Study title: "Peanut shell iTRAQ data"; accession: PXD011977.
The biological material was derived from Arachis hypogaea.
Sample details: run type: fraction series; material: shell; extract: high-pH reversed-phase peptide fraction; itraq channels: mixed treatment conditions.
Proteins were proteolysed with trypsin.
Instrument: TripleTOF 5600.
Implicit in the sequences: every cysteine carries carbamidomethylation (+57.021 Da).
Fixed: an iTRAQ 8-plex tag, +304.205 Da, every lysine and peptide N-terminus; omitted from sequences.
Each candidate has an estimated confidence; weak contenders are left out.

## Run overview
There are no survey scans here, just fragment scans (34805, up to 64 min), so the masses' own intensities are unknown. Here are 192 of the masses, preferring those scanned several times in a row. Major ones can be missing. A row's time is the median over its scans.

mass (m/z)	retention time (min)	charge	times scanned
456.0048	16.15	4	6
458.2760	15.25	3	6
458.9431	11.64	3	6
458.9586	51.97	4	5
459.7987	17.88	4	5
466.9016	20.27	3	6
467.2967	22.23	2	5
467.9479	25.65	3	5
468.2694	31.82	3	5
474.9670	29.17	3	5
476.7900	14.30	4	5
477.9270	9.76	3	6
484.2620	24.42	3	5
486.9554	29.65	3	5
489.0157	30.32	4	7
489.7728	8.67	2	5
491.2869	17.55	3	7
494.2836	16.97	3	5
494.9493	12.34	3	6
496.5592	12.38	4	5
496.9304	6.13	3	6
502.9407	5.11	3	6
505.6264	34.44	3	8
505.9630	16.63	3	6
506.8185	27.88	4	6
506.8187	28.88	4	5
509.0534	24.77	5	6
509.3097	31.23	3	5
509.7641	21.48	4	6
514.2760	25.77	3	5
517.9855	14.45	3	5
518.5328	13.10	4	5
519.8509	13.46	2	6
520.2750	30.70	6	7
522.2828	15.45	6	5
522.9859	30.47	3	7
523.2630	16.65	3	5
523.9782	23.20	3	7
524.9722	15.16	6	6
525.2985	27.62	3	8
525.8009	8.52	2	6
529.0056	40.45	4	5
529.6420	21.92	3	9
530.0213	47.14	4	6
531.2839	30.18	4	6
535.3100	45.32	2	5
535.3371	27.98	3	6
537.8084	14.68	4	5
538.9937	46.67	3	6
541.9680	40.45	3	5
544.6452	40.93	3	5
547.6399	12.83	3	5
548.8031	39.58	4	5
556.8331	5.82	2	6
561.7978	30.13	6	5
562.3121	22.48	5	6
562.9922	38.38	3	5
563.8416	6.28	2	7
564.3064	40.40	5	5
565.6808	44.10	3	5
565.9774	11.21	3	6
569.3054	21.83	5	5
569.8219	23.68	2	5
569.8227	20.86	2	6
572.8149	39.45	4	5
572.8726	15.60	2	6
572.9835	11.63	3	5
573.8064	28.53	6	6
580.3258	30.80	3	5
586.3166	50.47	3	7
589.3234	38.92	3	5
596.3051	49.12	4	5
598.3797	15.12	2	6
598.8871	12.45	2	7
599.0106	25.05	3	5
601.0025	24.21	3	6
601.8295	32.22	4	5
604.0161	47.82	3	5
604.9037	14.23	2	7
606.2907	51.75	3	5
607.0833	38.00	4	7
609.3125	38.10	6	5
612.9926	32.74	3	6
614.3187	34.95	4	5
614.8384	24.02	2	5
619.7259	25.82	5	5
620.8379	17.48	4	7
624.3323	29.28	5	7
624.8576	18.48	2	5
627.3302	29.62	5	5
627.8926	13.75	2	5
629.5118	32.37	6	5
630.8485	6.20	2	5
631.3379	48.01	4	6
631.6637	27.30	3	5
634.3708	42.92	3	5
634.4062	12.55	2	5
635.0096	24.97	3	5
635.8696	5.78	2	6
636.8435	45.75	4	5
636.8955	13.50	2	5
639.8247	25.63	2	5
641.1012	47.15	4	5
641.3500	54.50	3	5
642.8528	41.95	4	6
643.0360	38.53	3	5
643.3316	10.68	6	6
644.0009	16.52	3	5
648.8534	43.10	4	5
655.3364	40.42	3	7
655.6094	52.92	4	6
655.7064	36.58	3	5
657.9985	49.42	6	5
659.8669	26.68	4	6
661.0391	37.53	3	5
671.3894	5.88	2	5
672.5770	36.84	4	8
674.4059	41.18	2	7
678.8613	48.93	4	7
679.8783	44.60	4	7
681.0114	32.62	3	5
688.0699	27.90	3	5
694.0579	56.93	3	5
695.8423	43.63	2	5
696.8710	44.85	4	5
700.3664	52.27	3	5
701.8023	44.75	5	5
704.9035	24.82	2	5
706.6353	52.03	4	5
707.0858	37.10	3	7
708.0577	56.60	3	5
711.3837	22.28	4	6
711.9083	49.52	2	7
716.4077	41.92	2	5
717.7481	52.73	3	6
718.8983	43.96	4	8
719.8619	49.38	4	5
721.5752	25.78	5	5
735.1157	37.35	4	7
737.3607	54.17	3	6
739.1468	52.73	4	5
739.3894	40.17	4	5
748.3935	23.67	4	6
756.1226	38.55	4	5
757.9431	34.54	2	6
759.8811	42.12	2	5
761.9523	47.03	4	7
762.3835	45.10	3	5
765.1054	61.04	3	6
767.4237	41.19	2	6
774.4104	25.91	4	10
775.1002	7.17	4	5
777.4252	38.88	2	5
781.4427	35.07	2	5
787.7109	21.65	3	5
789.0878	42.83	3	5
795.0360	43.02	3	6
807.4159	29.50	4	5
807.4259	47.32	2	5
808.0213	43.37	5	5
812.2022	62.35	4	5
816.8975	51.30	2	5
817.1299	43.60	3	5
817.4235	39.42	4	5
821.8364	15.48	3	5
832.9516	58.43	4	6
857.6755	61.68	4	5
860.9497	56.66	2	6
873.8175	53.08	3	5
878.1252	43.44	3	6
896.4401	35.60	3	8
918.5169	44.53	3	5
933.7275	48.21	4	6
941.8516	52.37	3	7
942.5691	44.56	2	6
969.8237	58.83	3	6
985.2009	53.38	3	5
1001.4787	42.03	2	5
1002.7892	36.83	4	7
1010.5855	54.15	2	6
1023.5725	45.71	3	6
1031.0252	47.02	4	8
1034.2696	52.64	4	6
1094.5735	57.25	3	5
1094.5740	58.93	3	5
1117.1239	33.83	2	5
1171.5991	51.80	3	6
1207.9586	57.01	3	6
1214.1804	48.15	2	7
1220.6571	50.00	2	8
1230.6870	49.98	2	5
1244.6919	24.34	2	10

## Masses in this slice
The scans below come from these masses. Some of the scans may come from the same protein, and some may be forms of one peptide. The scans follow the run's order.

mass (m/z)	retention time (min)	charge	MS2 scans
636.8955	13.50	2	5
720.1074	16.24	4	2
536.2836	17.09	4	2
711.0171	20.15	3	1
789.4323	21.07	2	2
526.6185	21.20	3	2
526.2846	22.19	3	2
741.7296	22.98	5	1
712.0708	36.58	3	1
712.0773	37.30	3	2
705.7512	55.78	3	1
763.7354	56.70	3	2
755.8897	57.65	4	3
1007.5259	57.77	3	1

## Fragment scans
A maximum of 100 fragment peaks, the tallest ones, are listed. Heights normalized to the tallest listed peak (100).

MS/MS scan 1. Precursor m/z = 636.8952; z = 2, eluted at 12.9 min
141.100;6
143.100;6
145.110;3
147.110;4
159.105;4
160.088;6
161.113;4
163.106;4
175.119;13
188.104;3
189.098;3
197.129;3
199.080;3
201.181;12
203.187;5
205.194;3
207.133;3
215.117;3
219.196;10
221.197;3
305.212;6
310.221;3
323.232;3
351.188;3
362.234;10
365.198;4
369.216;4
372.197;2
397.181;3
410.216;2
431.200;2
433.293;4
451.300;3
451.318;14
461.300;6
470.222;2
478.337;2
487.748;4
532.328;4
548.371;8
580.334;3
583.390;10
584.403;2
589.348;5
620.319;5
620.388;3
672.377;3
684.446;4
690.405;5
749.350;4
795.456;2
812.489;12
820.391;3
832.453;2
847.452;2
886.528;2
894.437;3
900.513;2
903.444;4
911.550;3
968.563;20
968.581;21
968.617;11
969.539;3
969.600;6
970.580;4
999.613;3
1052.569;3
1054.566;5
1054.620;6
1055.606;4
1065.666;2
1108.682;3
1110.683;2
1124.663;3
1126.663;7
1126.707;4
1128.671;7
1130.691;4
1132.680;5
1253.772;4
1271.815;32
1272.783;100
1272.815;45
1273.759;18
Peptide: GVQTPVIVR
How sure: fairly confident
Next best: nothing close
Peak identities:
mz,ion
175.119,y1 +R
583.390,y5
684.446,y6 +T
812.489,y7 +Q
362.234,b1 +G
461.300,b2 +V
690.405,b4 +QT
886.528,b6 +PV
999.613,b7 +I
1272.783,precursor
305.212,cleaved tag

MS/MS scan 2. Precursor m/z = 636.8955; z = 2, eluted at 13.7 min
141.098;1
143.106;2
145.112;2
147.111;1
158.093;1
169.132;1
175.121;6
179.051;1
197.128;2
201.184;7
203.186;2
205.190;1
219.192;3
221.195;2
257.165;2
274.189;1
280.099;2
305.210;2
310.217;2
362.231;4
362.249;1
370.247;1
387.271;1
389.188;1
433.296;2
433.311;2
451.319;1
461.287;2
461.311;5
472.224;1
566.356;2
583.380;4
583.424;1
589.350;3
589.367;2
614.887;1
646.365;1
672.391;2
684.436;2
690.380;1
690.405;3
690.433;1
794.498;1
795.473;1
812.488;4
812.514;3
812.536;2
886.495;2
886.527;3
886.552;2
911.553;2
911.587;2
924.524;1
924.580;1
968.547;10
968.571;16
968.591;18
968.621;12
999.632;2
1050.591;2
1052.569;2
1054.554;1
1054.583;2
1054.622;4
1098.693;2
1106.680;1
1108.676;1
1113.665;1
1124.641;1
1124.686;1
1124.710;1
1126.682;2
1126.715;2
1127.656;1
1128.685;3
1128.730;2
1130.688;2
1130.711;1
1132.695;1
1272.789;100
Same precursor as scan 1. Recurring here: scan 1's b1, b2, b4, b6, b7, y1, y6 and y7.
Peptide: GVQTPVIVR
How sure: confident
Next best: nothing close
Peak identities:
mz,ion
175.121,y1 +R
274.189,y2 +V
387.271,y3 +I
684.436,y6 +TPV
812.488,y7 +Q
911.553,y8 +V
362.231,b1 +G
461.311,b2 +V
589.367,b3 +Q
690.405,b4 +T
886.527,b6 +PV
999.632,b7 +I
1098.693,b8 +V
158.093,y1-NH3
257.165,y2-NH3
370.247,y3-NH3
566.356,y5-NH3
794.498,y7-H2O
795.473,y7-NH3
672.391,b4-H2O
433.311,a2
1272.789,precursor
305.210,cleaved tag

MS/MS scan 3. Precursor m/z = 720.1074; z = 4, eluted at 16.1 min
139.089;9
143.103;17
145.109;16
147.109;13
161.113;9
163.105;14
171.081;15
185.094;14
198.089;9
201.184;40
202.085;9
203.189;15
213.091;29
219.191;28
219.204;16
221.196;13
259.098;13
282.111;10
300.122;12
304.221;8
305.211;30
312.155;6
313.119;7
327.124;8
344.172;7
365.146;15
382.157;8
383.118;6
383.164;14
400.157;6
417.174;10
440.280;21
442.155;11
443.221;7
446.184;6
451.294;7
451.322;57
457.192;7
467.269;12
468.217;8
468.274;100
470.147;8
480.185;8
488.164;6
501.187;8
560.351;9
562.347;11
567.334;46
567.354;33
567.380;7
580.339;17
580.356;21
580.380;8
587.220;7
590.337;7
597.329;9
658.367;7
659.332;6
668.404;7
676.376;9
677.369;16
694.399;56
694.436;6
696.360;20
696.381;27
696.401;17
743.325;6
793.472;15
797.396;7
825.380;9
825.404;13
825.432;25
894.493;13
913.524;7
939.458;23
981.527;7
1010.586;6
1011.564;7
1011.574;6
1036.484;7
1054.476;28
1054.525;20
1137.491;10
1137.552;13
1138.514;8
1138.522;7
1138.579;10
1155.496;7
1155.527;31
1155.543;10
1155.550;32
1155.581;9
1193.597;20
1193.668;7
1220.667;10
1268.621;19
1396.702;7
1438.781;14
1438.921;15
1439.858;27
Peptide: YVEENDTLQSSNPDSTVNEK
How sure: confident
Next best: nothing close
Peak identities:
mz,ion
451.322,y1 +K
580.356,y2 +E
694.399,y3 +N
793.472,y4 +V
597.329,y8++
468.274,b1 +Y
567.354,b2 +V
696.381,b3 +E
825.432,b4 +E
939.458,b5 +N
1155.550,b7 +DT
1268.621,b8 +L
1396.702,b9 +Q
562.347,y2-H2O
677.369,y3-NH3
1036.484,b6-H2O
1137.552,b7-H2O
1138.522,b7-NH3
440.280,a1
668.404,a3
417.174,internal QSSN
488.164,internal EEND
305.211,cleaved tag

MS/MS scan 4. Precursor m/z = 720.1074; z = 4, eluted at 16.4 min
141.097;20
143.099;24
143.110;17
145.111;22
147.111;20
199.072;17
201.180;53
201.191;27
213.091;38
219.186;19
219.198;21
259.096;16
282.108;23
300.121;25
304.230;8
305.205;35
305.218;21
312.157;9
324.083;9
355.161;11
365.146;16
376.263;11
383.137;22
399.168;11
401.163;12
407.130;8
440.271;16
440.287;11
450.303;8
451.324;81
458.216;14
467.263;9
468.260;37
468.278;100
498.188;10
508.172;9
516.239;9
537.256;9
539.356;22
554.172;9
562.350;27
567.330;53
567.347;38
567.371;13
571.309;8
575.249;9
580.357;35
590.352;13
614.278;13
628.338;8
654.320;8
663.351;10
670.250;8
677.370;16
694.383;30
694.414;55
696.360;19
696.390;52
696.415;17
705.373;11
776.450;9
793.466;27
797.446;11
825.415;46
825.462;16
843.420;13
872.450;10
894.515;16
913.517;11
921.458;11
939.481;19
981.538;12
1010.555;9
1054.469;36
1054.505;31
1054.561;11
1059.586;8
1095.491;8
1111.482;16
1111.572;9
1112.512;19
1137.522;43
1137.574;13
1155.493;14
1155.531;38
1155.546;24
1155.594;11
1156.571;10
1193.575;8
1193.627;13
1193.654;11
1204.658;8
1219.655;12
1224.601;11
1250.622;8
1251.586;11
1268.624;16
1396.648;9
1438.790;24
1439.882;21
Same precursor as scan 3 and at about the same time. Shared peaks include scan 3's b3, b4, b7, b8, y1, y2, y3 and y4.
Peptide: YVEENDTLQSSNPDSTVNEK
How sure: confident
Next best: nothing close
Peak identities:
mz,ion
451.324,y1 +K
580.357,y2 +E
694.414,y3 +N
793.466,y4 +V
894.515,y5 +T
981.538,y6 +S
1193.627,y8 +PD
468.278,b1 +Y
567.347,b2 +V
696.390,b3 +E
825.415,b4 +E
939.481,b5 +N
1054.505,b6 +D
1155.546,b7 +T
1268.624,b8 +L
562.350,y2-H2O
677.370,y3-NH3
776.450,y4-NH3
921.458,b5-H2O
1137.522,b7-H2O
1250.622,b8-H2O
1251.586,b8-NH3
440.287,a1
539.356,a2
282.108,internal PDS-H2O
300.121,internal PDS
614.278,internal PDSTVN

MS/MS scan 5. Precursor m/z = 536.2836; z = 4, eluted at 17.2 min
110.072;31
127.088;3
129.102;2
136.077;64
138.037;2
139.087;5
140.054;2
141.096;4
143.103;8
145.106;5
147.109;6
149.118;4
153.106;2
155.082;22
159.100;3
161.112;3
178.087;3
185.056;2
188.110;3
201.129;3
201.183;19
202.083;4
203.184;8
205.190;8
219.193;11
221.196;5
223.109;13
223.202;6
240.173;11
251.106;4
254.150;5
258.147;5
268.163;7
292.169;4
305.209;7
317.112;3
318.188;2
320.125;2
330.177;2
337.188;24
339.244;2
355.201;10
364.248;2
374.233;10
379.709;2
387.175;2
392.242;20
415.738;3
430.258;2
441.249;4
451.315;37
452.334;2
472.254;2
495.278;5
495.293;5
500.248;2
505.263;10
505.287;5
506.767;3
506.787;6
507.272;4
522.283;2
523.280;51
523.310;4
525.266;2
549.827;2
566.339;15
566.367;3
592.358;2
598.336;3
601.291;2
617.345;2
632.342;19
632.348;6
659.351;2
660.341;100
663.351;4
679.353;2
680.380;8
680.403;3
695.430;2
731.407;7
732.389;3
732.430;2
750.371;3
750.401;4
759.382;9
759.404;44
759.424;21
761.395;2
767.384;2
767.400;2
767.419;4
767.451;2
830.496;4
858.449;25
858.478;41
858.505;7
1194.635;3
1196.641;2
Peptide: SMHVVPGISYSNDK
How sure: confident
Next best: nothing close
Peak identities:
mz,ion
451.315,y1 +K
566.339,y2 +D
680.380,y3 +N
767.419,y4 +S
392.242,b1 +S
523.280,b2 +M
660.341,b3 +H
759.404,b4 +V
858.478,b5 +V
506.787,b7++ +PG
663.351,y3-NH3
750.401,y4-NH3
500.248,y6-H2O++
505.263,b2-H2O
1194.635,b9-H2O
679.353,b10-H2O++
364.248,a1
495.293,a2
632.348,a3
731.407,a4
202.083,internal SN
254.150,internal VPG
268.163,internal PGI
110.072,imm H
136.077,imm Y
305.209,cleaved tag

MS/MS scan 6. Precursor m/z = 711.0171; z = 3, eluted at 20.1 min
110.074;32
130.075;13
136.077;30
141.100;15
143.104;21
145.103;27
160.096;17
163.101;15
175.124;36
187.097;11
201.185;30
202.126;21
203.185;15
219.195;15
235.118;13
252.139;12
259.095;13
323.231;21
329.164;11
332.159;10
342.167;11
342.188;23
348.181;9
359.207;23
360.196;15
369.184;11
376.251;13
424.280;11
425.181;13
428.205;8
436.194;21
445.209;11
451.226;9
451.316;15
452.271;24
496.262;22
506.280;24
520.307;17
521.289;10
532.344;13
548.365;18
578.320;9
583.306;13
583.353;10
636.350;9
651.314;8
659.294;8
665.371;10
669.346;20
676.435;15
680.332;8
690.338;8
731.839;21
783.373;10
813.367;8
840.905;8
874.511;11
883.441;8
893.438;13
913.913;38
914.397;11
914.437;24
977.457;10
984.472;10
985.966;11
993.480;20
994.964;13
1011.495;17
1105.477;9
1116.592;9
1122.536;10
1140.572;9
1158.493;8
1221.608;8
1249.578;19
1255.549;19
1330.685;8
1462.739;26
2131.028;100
Peptide: FMHRDEEVNYFPSR
How sure: confident
Next best: nothing close
Peak identities:
mz,ion
359.207,y3 +PSR
506.280,y4 +F
669.346,y5 +Y
783.373,y6 +N
1011.495,y8 +EV
1255.549,y10 +DE
496.262,b5++
1249.578,b7 +EE
1462.739,b9 +VN
651.314,y5-H2O
993.480,y8-H2O
1122.536,y9-H2O
1330.685,b8-H2O
424.280,a1
1221.608,a7
110.074,imm H
136.077,imm Y

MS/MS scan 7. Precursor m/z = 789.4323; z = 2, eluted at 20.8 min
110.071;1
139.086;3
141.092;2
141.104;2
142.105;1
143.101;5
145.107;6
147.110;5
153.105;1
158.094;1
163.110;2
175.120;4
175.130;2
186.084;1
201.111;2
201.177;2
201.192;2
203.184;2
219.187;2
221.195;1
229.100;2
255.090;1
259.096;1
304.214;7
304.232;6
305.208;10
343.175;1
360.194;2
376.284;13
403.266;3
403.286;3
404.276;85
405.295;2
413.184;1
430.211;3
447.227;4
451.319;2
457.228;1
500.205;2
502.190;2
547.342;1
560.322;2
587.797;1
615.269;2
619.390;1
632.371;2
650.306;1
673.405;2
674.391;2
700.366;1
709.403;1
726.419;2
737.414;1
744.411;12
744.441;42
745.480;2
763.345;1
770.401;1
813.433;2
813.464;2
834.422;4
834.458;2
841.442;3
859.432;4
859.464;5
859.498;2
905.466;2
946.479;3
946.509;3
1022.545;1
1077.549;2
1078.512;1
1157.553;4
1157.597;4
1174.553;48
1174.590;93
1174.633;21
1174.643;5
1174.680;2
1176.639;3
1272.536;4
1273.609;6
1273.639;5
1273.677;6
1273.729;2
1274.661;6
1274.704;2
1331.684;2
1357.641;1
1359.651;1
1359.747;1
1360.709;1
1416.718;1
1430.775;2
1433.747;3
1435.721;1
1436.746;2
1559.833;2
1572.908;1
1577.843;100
Peptide: VPMSN[+0.9840]ALISGQR
How sure: confident
Next best: nothing close
Peak identities:
mz,ion
175.120,y1 +R
360.194,y3 +GQ
447.227,y4 +S
560.322,y5 +I
673.405,y6 +L
744.441,y7 +A
859.464,y8 +N[+0.9840]
946.509,y9 +S
1077.549,y10 +M
1174.590,y11 +P
587.797,y11++
404.276,b1 +V
632.371,b3 +PM
834.422,b5 +SN[+0.9840]
905.466,b6 +A
158.094,y1-NH3
343.175,y3-NH3
430.211,y4-NH3
726.419,y7-H2O
841.442,y8-H2O
1157.553,y11-NH3
376.284,a1
229.100,internal PM

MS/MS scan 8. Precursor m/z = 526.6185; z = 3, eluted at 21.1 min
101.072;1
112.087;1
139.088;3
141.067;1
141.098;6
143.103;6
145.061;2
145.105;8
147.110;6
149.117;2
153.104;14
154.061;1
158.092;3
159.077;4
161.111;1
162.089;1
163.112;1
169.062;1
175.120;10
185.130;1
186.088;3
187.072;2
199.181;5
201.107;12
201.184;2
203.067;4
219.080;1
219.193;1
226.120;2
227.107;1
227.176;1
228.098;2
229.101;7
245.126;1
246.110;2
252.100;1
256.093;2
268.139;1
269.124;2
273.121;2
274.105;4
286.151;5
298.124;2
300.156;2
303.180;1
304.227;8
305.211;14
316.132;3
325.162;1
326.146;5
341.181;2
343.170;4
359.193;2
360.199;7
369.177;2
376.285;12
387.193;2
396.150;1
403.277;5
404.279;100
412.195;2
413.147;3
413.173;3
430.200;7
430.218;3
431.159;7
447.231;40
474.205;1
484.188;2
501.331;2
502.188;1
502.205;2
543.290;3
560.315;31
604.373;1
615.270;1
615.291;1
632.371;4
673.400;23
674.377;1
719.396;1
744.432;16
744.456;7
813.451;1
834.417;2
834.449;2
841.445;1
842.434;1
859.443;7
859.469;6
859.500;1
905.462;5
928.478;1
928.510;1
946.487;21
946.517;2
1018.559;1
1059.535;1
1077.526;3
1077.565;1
Same neutral mass as scan 7, at another charge and at about the same time. Shared peaks include that scan's y1, y3, y4, y5, y6, y7, y8 and y10.
Peptide: VPMSN[+0.9840]ALISGQR
How sure: confident
Next best: nothing close
Peak identities:
mz,ion
175.120,y1 +R
303.180,y2 +Q
360.199,y3 +G
447.231,y4 +S
560.315,y5 +I
673.400,y6 +L
744.432,y7 +A
859.469,y8 +N[+0.9840]
946.487,y9 +S
1077.526,y10 +M
404.279,b1 +V
501.331,b2 +P
632.371,b3 +M
719.396,b4 +S
834.449,b5 +N[+0.9840]
905.462,b6 +A
1018.559,b7 +L
158.092,y1-NH3
286.151,y2-NH3
343.170,y3-NH3
430.200,y4-NH3
543.290,y5-NH3
841.445,y8-H2O
842.434,y8-NH3
928.478,y9-H2O
1059.535,y10-H2O
376.285,a1
604.373,a3
145.061,internal SG
159.077,internal N[+0.9840]A-CO
185.130,internal AL
186.088,internal GQ
187.072,internal N[+0.9840]A
199.181,internal LI-CO
201.107,internal PM-CO
203.067,internal SN[+0.9840]
219.080,internal MS
227.176,internal LI
229.101,internal PM
256.093,internal SN[+0.9840]A-H2O
273.121,internal SGQ
274.105,internal SN[+0.9840]A
298.124,internal PMS-H2O
300.156,internal N[+0.9840]AL
316.132,internal PMS
431.159,internal PMSN[+0.9840]
101.072,imm Q
112.087,imm R-NH3
305.211,cleaved tag

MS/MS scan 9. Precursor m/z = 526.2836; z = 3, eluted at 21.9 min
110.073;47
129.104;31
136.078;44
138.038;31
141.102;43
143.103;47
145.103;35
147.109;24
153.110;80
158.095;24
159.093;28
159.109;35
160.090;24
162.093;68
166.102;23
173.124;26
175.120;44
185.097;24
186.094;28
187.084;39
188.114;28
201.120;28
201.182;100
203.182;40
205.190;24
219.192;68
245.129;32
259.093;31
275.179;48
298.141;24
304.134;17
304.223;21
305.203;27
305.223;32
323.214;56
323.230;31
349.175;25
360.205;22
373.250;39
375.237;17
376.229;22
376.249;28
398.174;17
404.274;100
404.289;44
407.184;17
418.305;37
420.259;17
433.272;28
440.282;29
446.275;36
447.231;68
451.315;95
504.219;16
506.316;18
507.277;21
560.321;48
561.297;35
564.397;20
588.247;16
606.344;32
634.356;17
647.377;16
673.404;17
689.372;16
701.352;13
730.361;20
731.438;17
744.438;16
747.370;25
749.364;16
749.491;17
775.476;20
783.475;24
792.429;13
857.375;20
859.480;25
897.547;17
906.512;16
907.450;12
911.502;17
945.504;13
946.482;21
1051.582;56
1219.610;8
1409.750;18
Compared with scan 8, this peptide measures about 1.00 Da lighter. Recurring here: that scan's b1, y1, y3, y4, y5, y6 and y7.
Peptide: VPMSNALISGQR
How sure: fairly confident
Next best: nothing close
Peak identities:
mz,ion
175.120,y1 +R
360.205,y3 +GQ
447.231,y4 +S
560.321,y5 +I
673.404,y6 +L
744.438,y7 +A
945.504,y9 +SN
404.274,b1 +V
158.095,y1-NH3

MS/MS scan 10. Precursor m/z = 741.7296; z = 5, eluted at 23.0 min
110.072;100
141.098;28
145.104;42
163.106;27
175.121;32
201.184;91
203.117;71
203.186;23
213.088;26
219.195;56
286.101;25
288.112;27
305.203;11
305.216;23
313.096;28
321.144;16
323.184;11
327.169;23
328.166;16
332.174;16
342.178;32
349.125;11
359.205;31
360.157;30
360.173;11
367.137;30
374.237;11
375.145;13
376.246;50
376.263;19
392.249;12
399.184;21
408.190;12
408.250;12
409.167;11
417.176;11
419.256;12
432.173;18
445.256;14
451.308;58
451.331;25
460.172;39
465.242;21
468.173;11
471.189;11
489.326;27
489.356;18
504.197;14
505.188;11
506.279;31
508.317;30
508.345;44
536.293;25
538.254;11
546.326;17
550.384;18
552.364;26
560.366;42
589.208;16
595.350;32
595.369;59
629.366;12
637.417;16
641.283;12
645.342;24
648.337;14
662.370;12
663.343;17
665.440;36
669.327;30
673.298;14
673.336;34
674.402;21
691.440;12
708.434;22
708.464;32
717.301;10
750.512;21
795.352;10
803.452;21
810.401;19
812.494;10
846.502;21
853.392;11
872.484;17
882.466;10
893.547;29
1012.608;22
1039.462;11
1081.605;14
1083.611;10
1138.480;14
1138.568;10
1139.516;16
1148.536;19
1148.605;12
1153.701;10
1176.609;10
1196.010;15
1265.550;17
Peptide: CAHHN[+0.9840]NHHDGFMNFMHRDEEVNYFPSR selected as M+1
How sure: doubtful
Next best: CAHHNNHHDGFMNFMHRDEEVNYFPSR selected as M+2 (doubtful); CAHHNN[+0.9840]HHDGFMNFMHRDEEVNYFPSR selected as M+1 (doubtful)
A deamidated peptide is hard to tell from a heavier isotope of the unmodified one.
Peak identities (best match):
mz,ion
175.121,y1 +R
359.205,y3 +PS
506.279,y4 +F
669.327,y5 +Y
1196.010,y19++
465.242,b1 +C
673.336,b3 +AH
810.401,b4 +H
1039.462,b6 +N[+0.9840]N
342.178,y3-NH3
328.166,b3-H2O++
1138.480,b16-NH3++
645.342,a3
110.072,imm H

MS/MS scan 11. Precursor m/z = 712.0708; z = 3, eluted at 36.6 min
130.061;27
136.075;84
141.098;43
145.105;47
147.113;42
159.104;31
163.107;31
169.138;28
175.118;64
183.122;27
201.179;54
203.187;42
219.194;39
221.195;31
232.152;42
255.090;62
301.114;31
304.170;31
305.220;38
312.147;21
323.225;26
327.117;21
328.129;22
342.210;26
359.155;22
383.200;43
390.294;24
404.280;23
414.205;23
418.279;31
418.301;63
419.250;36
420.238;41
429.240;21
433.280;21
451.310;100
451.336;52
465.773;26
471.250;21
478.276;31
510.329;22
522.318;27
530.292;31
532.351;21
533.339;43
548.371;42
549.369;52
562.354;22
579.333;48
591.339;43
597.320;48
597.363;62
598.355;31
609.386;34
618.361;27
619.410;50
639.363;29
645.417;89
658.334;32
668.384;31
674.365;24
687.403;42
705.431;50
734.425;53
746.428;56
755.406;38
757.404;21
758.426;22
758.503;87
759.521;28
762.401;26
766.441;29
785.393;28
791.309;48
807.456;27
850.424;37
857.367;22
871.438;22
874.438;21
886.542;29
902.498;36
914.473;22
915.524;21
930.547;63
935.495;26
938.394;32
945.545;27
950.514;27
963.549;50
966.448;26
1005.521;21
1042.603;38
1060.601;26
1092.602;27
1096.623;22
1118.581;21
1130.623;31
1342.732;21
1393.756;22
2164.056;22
Peptide: LGPN[+0.9840]YLQIPVN[+0.9840]APK
How sure: fairly confident
Next best: LGPN[+0.9840]YLQLPVN[+0.9840]APK (doubtful)
These differ only by I and L, which have the same mass.
Peak identities (best match):
mz,ion
451.310,y1 +K
548.371,y2 +P
619.410,y3 +A
734.425,y4 +N[+0.9840]
930.547,y6 +PV
465.773,y6++
522.318,y7++ +I
418.301,b1 +L
687.403,b4 +GPN[+0.9840]
963.549,b6 +YL
945.545,b6-H2O
390.294,a1
136.075,imm Y

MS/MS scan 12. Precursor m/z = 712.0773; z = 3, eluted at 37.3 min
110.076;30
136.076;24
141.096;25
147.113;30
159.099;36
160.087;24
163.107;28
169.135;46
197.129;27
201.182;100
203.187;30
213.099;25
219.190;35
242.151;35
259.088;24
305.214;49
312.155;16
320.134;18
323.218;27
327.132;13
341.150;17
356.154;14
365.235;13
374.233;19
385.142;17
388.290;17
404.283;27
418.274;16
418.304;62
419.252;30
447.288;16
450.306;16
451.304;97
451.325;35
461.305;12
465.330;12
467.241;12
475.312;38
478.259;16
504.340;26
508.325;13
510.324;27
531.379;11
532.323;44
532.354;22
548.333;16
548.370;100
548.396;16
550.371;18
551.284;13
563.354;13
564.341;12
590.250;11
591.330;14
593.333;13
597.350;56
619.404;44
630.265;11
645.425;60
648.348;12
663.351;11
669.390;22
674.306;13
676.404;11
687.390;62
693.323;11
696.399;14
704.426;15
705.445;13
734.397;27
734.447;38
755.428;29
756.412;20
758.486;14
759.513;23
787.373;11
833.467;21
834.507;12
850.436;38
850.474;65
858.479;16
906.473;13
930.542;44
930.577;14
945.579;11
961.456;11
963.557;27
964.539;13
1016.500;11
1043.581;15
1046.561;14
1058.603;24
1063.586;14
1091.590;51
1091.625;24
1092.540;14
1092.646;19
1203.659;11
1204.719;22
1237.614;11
The same precursor as scan 11. The peaks in common include scan 11's b1, b4, b6, y2, y3 and y6.
Peptide: LGPN[+0.9840]YLQIPVN[+0.9840]APK
How sure: fairly confident
Next best: LGPN[+0.9840]YLQLPVN[+0.9840]APK (doubtful)
These differ only by I and L, which have the same mass.
Peak identities (best match):
mz,ion
451.325,y1 +K
548.370,y2 +P
619.404,y3 +A
734.447,y4 +N[+0.9840]
930.542,y6 +PV
418.304,b1 +L
475.312,b2 +G
687.390,b4 +PN[+0.9840]
850.474,b5 +Y
963.557,b6 +L
1091.590,b7 +Q
669.390,b4-H2O
312.155,internal PVN[+0.9840]
136.076,imm Y
305.214,cleaved tag

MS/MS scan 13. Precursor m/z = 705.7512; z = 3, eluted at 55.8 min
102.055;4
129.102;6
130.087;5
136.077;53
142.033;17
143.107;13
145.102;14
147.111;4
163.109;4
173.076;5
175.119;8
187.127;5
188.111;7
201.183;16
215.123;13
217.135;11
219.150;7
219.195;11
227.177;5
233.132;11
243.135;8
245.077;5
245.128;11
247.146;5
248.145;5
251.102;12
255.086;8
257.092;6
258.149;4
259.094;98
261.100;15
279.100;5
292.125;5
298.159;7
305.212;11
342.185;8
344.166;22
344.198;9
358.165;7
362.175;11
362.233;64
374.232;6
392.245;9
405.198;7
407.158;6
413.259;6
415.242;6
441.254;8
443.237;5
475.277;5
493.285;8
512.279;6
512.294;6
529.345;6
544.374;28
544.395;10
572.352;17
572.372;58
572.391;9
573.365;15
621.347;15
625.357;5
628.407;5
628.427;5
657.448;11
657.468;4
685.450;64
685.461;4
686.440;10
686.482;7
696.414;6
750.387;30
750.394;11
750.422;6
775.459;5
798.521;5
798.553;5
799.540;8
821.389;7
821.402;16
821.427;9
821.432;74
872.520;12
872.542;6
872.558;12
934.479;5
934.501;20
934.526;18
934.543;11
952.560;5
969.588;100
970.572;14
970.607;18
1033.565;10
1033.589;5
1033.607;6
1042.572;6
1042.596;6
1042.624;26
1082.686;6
Peptide: STQEAIVLPPFVALAVR
How sure: confident
Next best: nothing close
Peak identities:
mz,ion
175.119,y1 +R
529.345,y5
628.407,y6 +V
872.542,y8 +PF
969.588,y9 +P
1082.686,y10 +L
392.245,b1 +S
493.285,b2 +T
621.347,b3 +Q
750.394,b4 +E
821.432,b5 +A
934.526,b6 +I
1033.589,b7 +V
952.560,y9-NH3
475.277,b2-H2O
344.198,internal PFV
102.055,imm E
305.212,cleaved tag

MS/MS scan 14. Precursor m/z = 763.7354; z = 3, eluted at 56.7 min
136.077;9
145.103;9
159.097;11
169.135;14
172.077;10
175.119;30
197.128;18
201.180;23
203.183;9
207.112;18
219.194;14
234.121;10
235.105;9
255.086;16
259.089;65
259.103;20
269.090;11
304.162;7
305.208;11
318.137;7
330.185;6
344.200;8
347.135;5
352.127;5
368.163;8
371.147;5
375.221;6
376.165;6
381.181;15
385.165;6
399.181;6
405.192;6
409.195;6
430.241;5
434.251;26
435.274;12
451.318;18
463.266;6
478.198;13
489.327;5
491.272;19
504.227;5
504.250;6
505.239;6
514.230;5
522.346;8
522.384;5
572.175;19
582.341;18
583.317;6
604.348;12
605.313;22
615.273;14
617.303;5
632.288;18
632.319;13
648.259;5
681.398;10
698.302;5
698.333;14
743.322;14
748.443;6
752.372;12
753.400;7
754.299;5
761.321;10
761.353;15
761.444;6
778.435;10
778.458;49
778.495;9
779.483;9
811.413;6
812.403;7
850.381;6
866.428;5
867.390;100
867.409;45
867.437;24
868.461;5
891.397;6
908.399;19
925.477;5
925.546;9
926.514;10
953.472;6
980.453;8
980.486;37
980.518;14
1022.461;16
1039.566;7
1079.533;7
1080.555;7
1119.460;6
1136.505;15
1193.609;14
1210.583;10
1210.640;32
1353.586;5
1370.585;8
Peptide: EGNFDLVGNNFPVFFIR
How sure: confident
Next best: nothing close
Peak identities:
mz,ion
175.119,y1 +R
435.274,y3 +FI
582.341,y4 +F
681.398,y5 +V
778.458,y6 +P
925.546,y7 +F
463.266,y7++
1039.566,y8 +N
1210.640,y10 +GN
434.251,b1 +E
491.272,b2 +G
605.313,b3 +N
752.372,b4 +F
867.409,b5 +D
980.486,b6 +L
761.444,y6-NH3
1193.609,y10-NH3
850.381,b5-NH3
604.348,internal PVFFI
305.208,cleaved tag

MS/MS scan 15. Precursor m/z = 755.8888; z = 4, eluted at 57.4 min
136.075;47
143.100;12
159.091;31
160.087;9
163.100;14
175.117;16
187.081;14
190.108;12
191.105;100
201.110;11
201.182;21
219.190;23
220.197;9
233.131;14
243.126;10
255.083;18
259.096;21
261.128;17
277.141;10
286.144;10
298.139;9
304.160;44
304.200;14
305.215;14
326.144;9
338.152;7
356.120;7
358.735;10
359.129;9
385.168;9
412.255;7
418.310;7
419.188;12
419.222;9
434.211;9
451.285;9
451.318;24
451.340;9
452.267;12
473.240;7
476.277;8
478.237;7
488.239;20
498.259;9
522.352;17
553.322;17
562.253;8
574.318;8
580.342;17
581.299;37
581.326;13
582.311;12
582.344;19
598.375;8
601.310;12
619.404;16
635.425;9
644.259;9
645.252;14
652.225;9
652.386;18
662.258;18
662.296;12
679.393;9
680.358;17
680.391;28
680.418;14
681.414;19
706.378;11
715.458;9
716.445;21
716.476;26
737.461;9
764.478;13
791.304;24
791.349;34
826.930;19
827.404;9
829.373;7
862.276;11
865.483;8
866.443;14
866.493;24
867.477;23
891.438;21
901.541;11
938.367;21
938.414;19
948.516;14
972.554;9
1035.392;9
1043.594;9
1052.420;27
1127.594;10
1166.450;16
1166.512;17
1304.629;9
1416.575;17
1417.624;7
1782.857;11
Peptide: FEVWPYLETYTEDAAHELAK
How sure: fairly confident
Next best: nothing close
Peak identities:
mz,ion
451.318,y1 +K
522.352,y2 +A
764.478,y4 +EL
901.541,y5 +H
1043.594,y7 +AA
826.930,y12++
891.438,y13++ +E
581.326,b2 +FE
680.391,b3 +V
553.322,a2
652.386,a3
136.075,imm Y
159.091,imm W
305.215,cleaved tag

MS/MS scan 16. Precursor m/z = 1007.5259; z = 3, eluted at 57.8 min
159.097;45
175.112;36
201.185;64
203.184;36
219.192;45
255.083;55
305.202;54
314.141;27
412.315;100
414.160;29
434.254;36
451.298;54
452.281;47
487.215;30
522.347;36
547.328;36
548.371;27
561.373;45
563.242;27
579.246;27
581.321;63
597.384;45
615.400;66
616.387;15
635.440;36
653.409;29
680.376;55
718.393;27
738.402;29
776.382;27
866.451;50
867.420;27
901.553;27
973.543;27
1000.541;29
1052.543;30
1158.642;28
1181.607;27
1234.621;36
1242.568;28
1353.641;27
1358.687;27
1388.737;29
The same neutral mass as scan 15, at another charge and at about the same time. The peaks in common include scan 15's b2, y2 and y5.
Peptide: FEVWPYLETYTEDAAHELAK
How sure: fairly confident
Next best: nothing close
Peak identities:
mz,ion
522.347,y2 +AK
635.440,y3 +L
901.553,y5 +HE
1158.642,y8 +DAA
1388.737,y10 +TE
452.281,b1 +F
581.321,b2 +E

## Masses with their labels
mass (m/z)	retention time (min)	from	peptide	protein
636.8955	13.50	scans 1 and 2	GVQTPVIVR	Catalase (A0A445BRP0)
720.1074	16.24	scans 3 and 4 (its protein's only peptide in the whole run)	YVEENDTLQSSNPDSTVNEK	Ras GTPase-activating protein-binding protein (A0A445AZ83) (rests on one peptide)
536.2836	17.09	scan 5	SMHVVPGISYSNDK	Catalase (A0A445BRP0)
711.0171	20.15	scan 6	FMHRDEEVNYFPSR	Catalase (A0A445BRP0)
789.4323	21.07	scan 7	VPMSN[+0.9840]ALISGQR	Catalase (A0A445BRP0)
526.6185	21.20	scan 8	VPMSN[+0.9840]ALISGQR	Catalase (A0A445BRP0)
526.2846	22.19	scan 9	VPMSNALISGQR	Catalase (A0A445BRP0)
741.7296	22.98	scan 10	CAHHN[+0.9840]NHHDGFMNFMHRDEEVNYFPSR selected as M+1 (uncertain)	Catalase (A0A445BRP0)
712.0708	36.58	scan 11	LGPN[+0.9840]YLQIPVN[+0.9840]APK	Catalase (A0A445BRP0)
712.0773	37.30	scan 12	LGPN[+0.9840]YLQIPVN[+0.9840]APK	Catalase (A0A445BRP0)
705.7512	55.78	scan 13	STQEAIVLPPFVALAVR	Sucrose synthase (A0A445A116)
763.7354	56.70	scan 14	EGNFDLVGNNFPVFFIR	Catalase (A0A445BRP0)
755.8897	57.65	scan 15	FEVWPYLETYTEDAAHELAK	Sucrose synthase (A0A445A116)
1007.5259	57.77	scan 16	FEVWPYLETYTEDAAHELAK	Sucrose synthase (A0A445A116)

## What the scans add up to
- Scans 1, 2, 5, 6, 7, 8, 9, 10, 11, 12 and 14: 7 peptides of Catalase (Ahy_A08g037744, A0A445BRP0). These scans cover residues 94-102, 130-146, 325-338, 355-395 and 405-416 of its 491 residues.
- Scans 13, 15 and 16: 2 peptides of Sucrose synthase (Ahy_B03g065216, A0A445A116). These scans cover residues 70-86 and 386-405 of its 810 residues.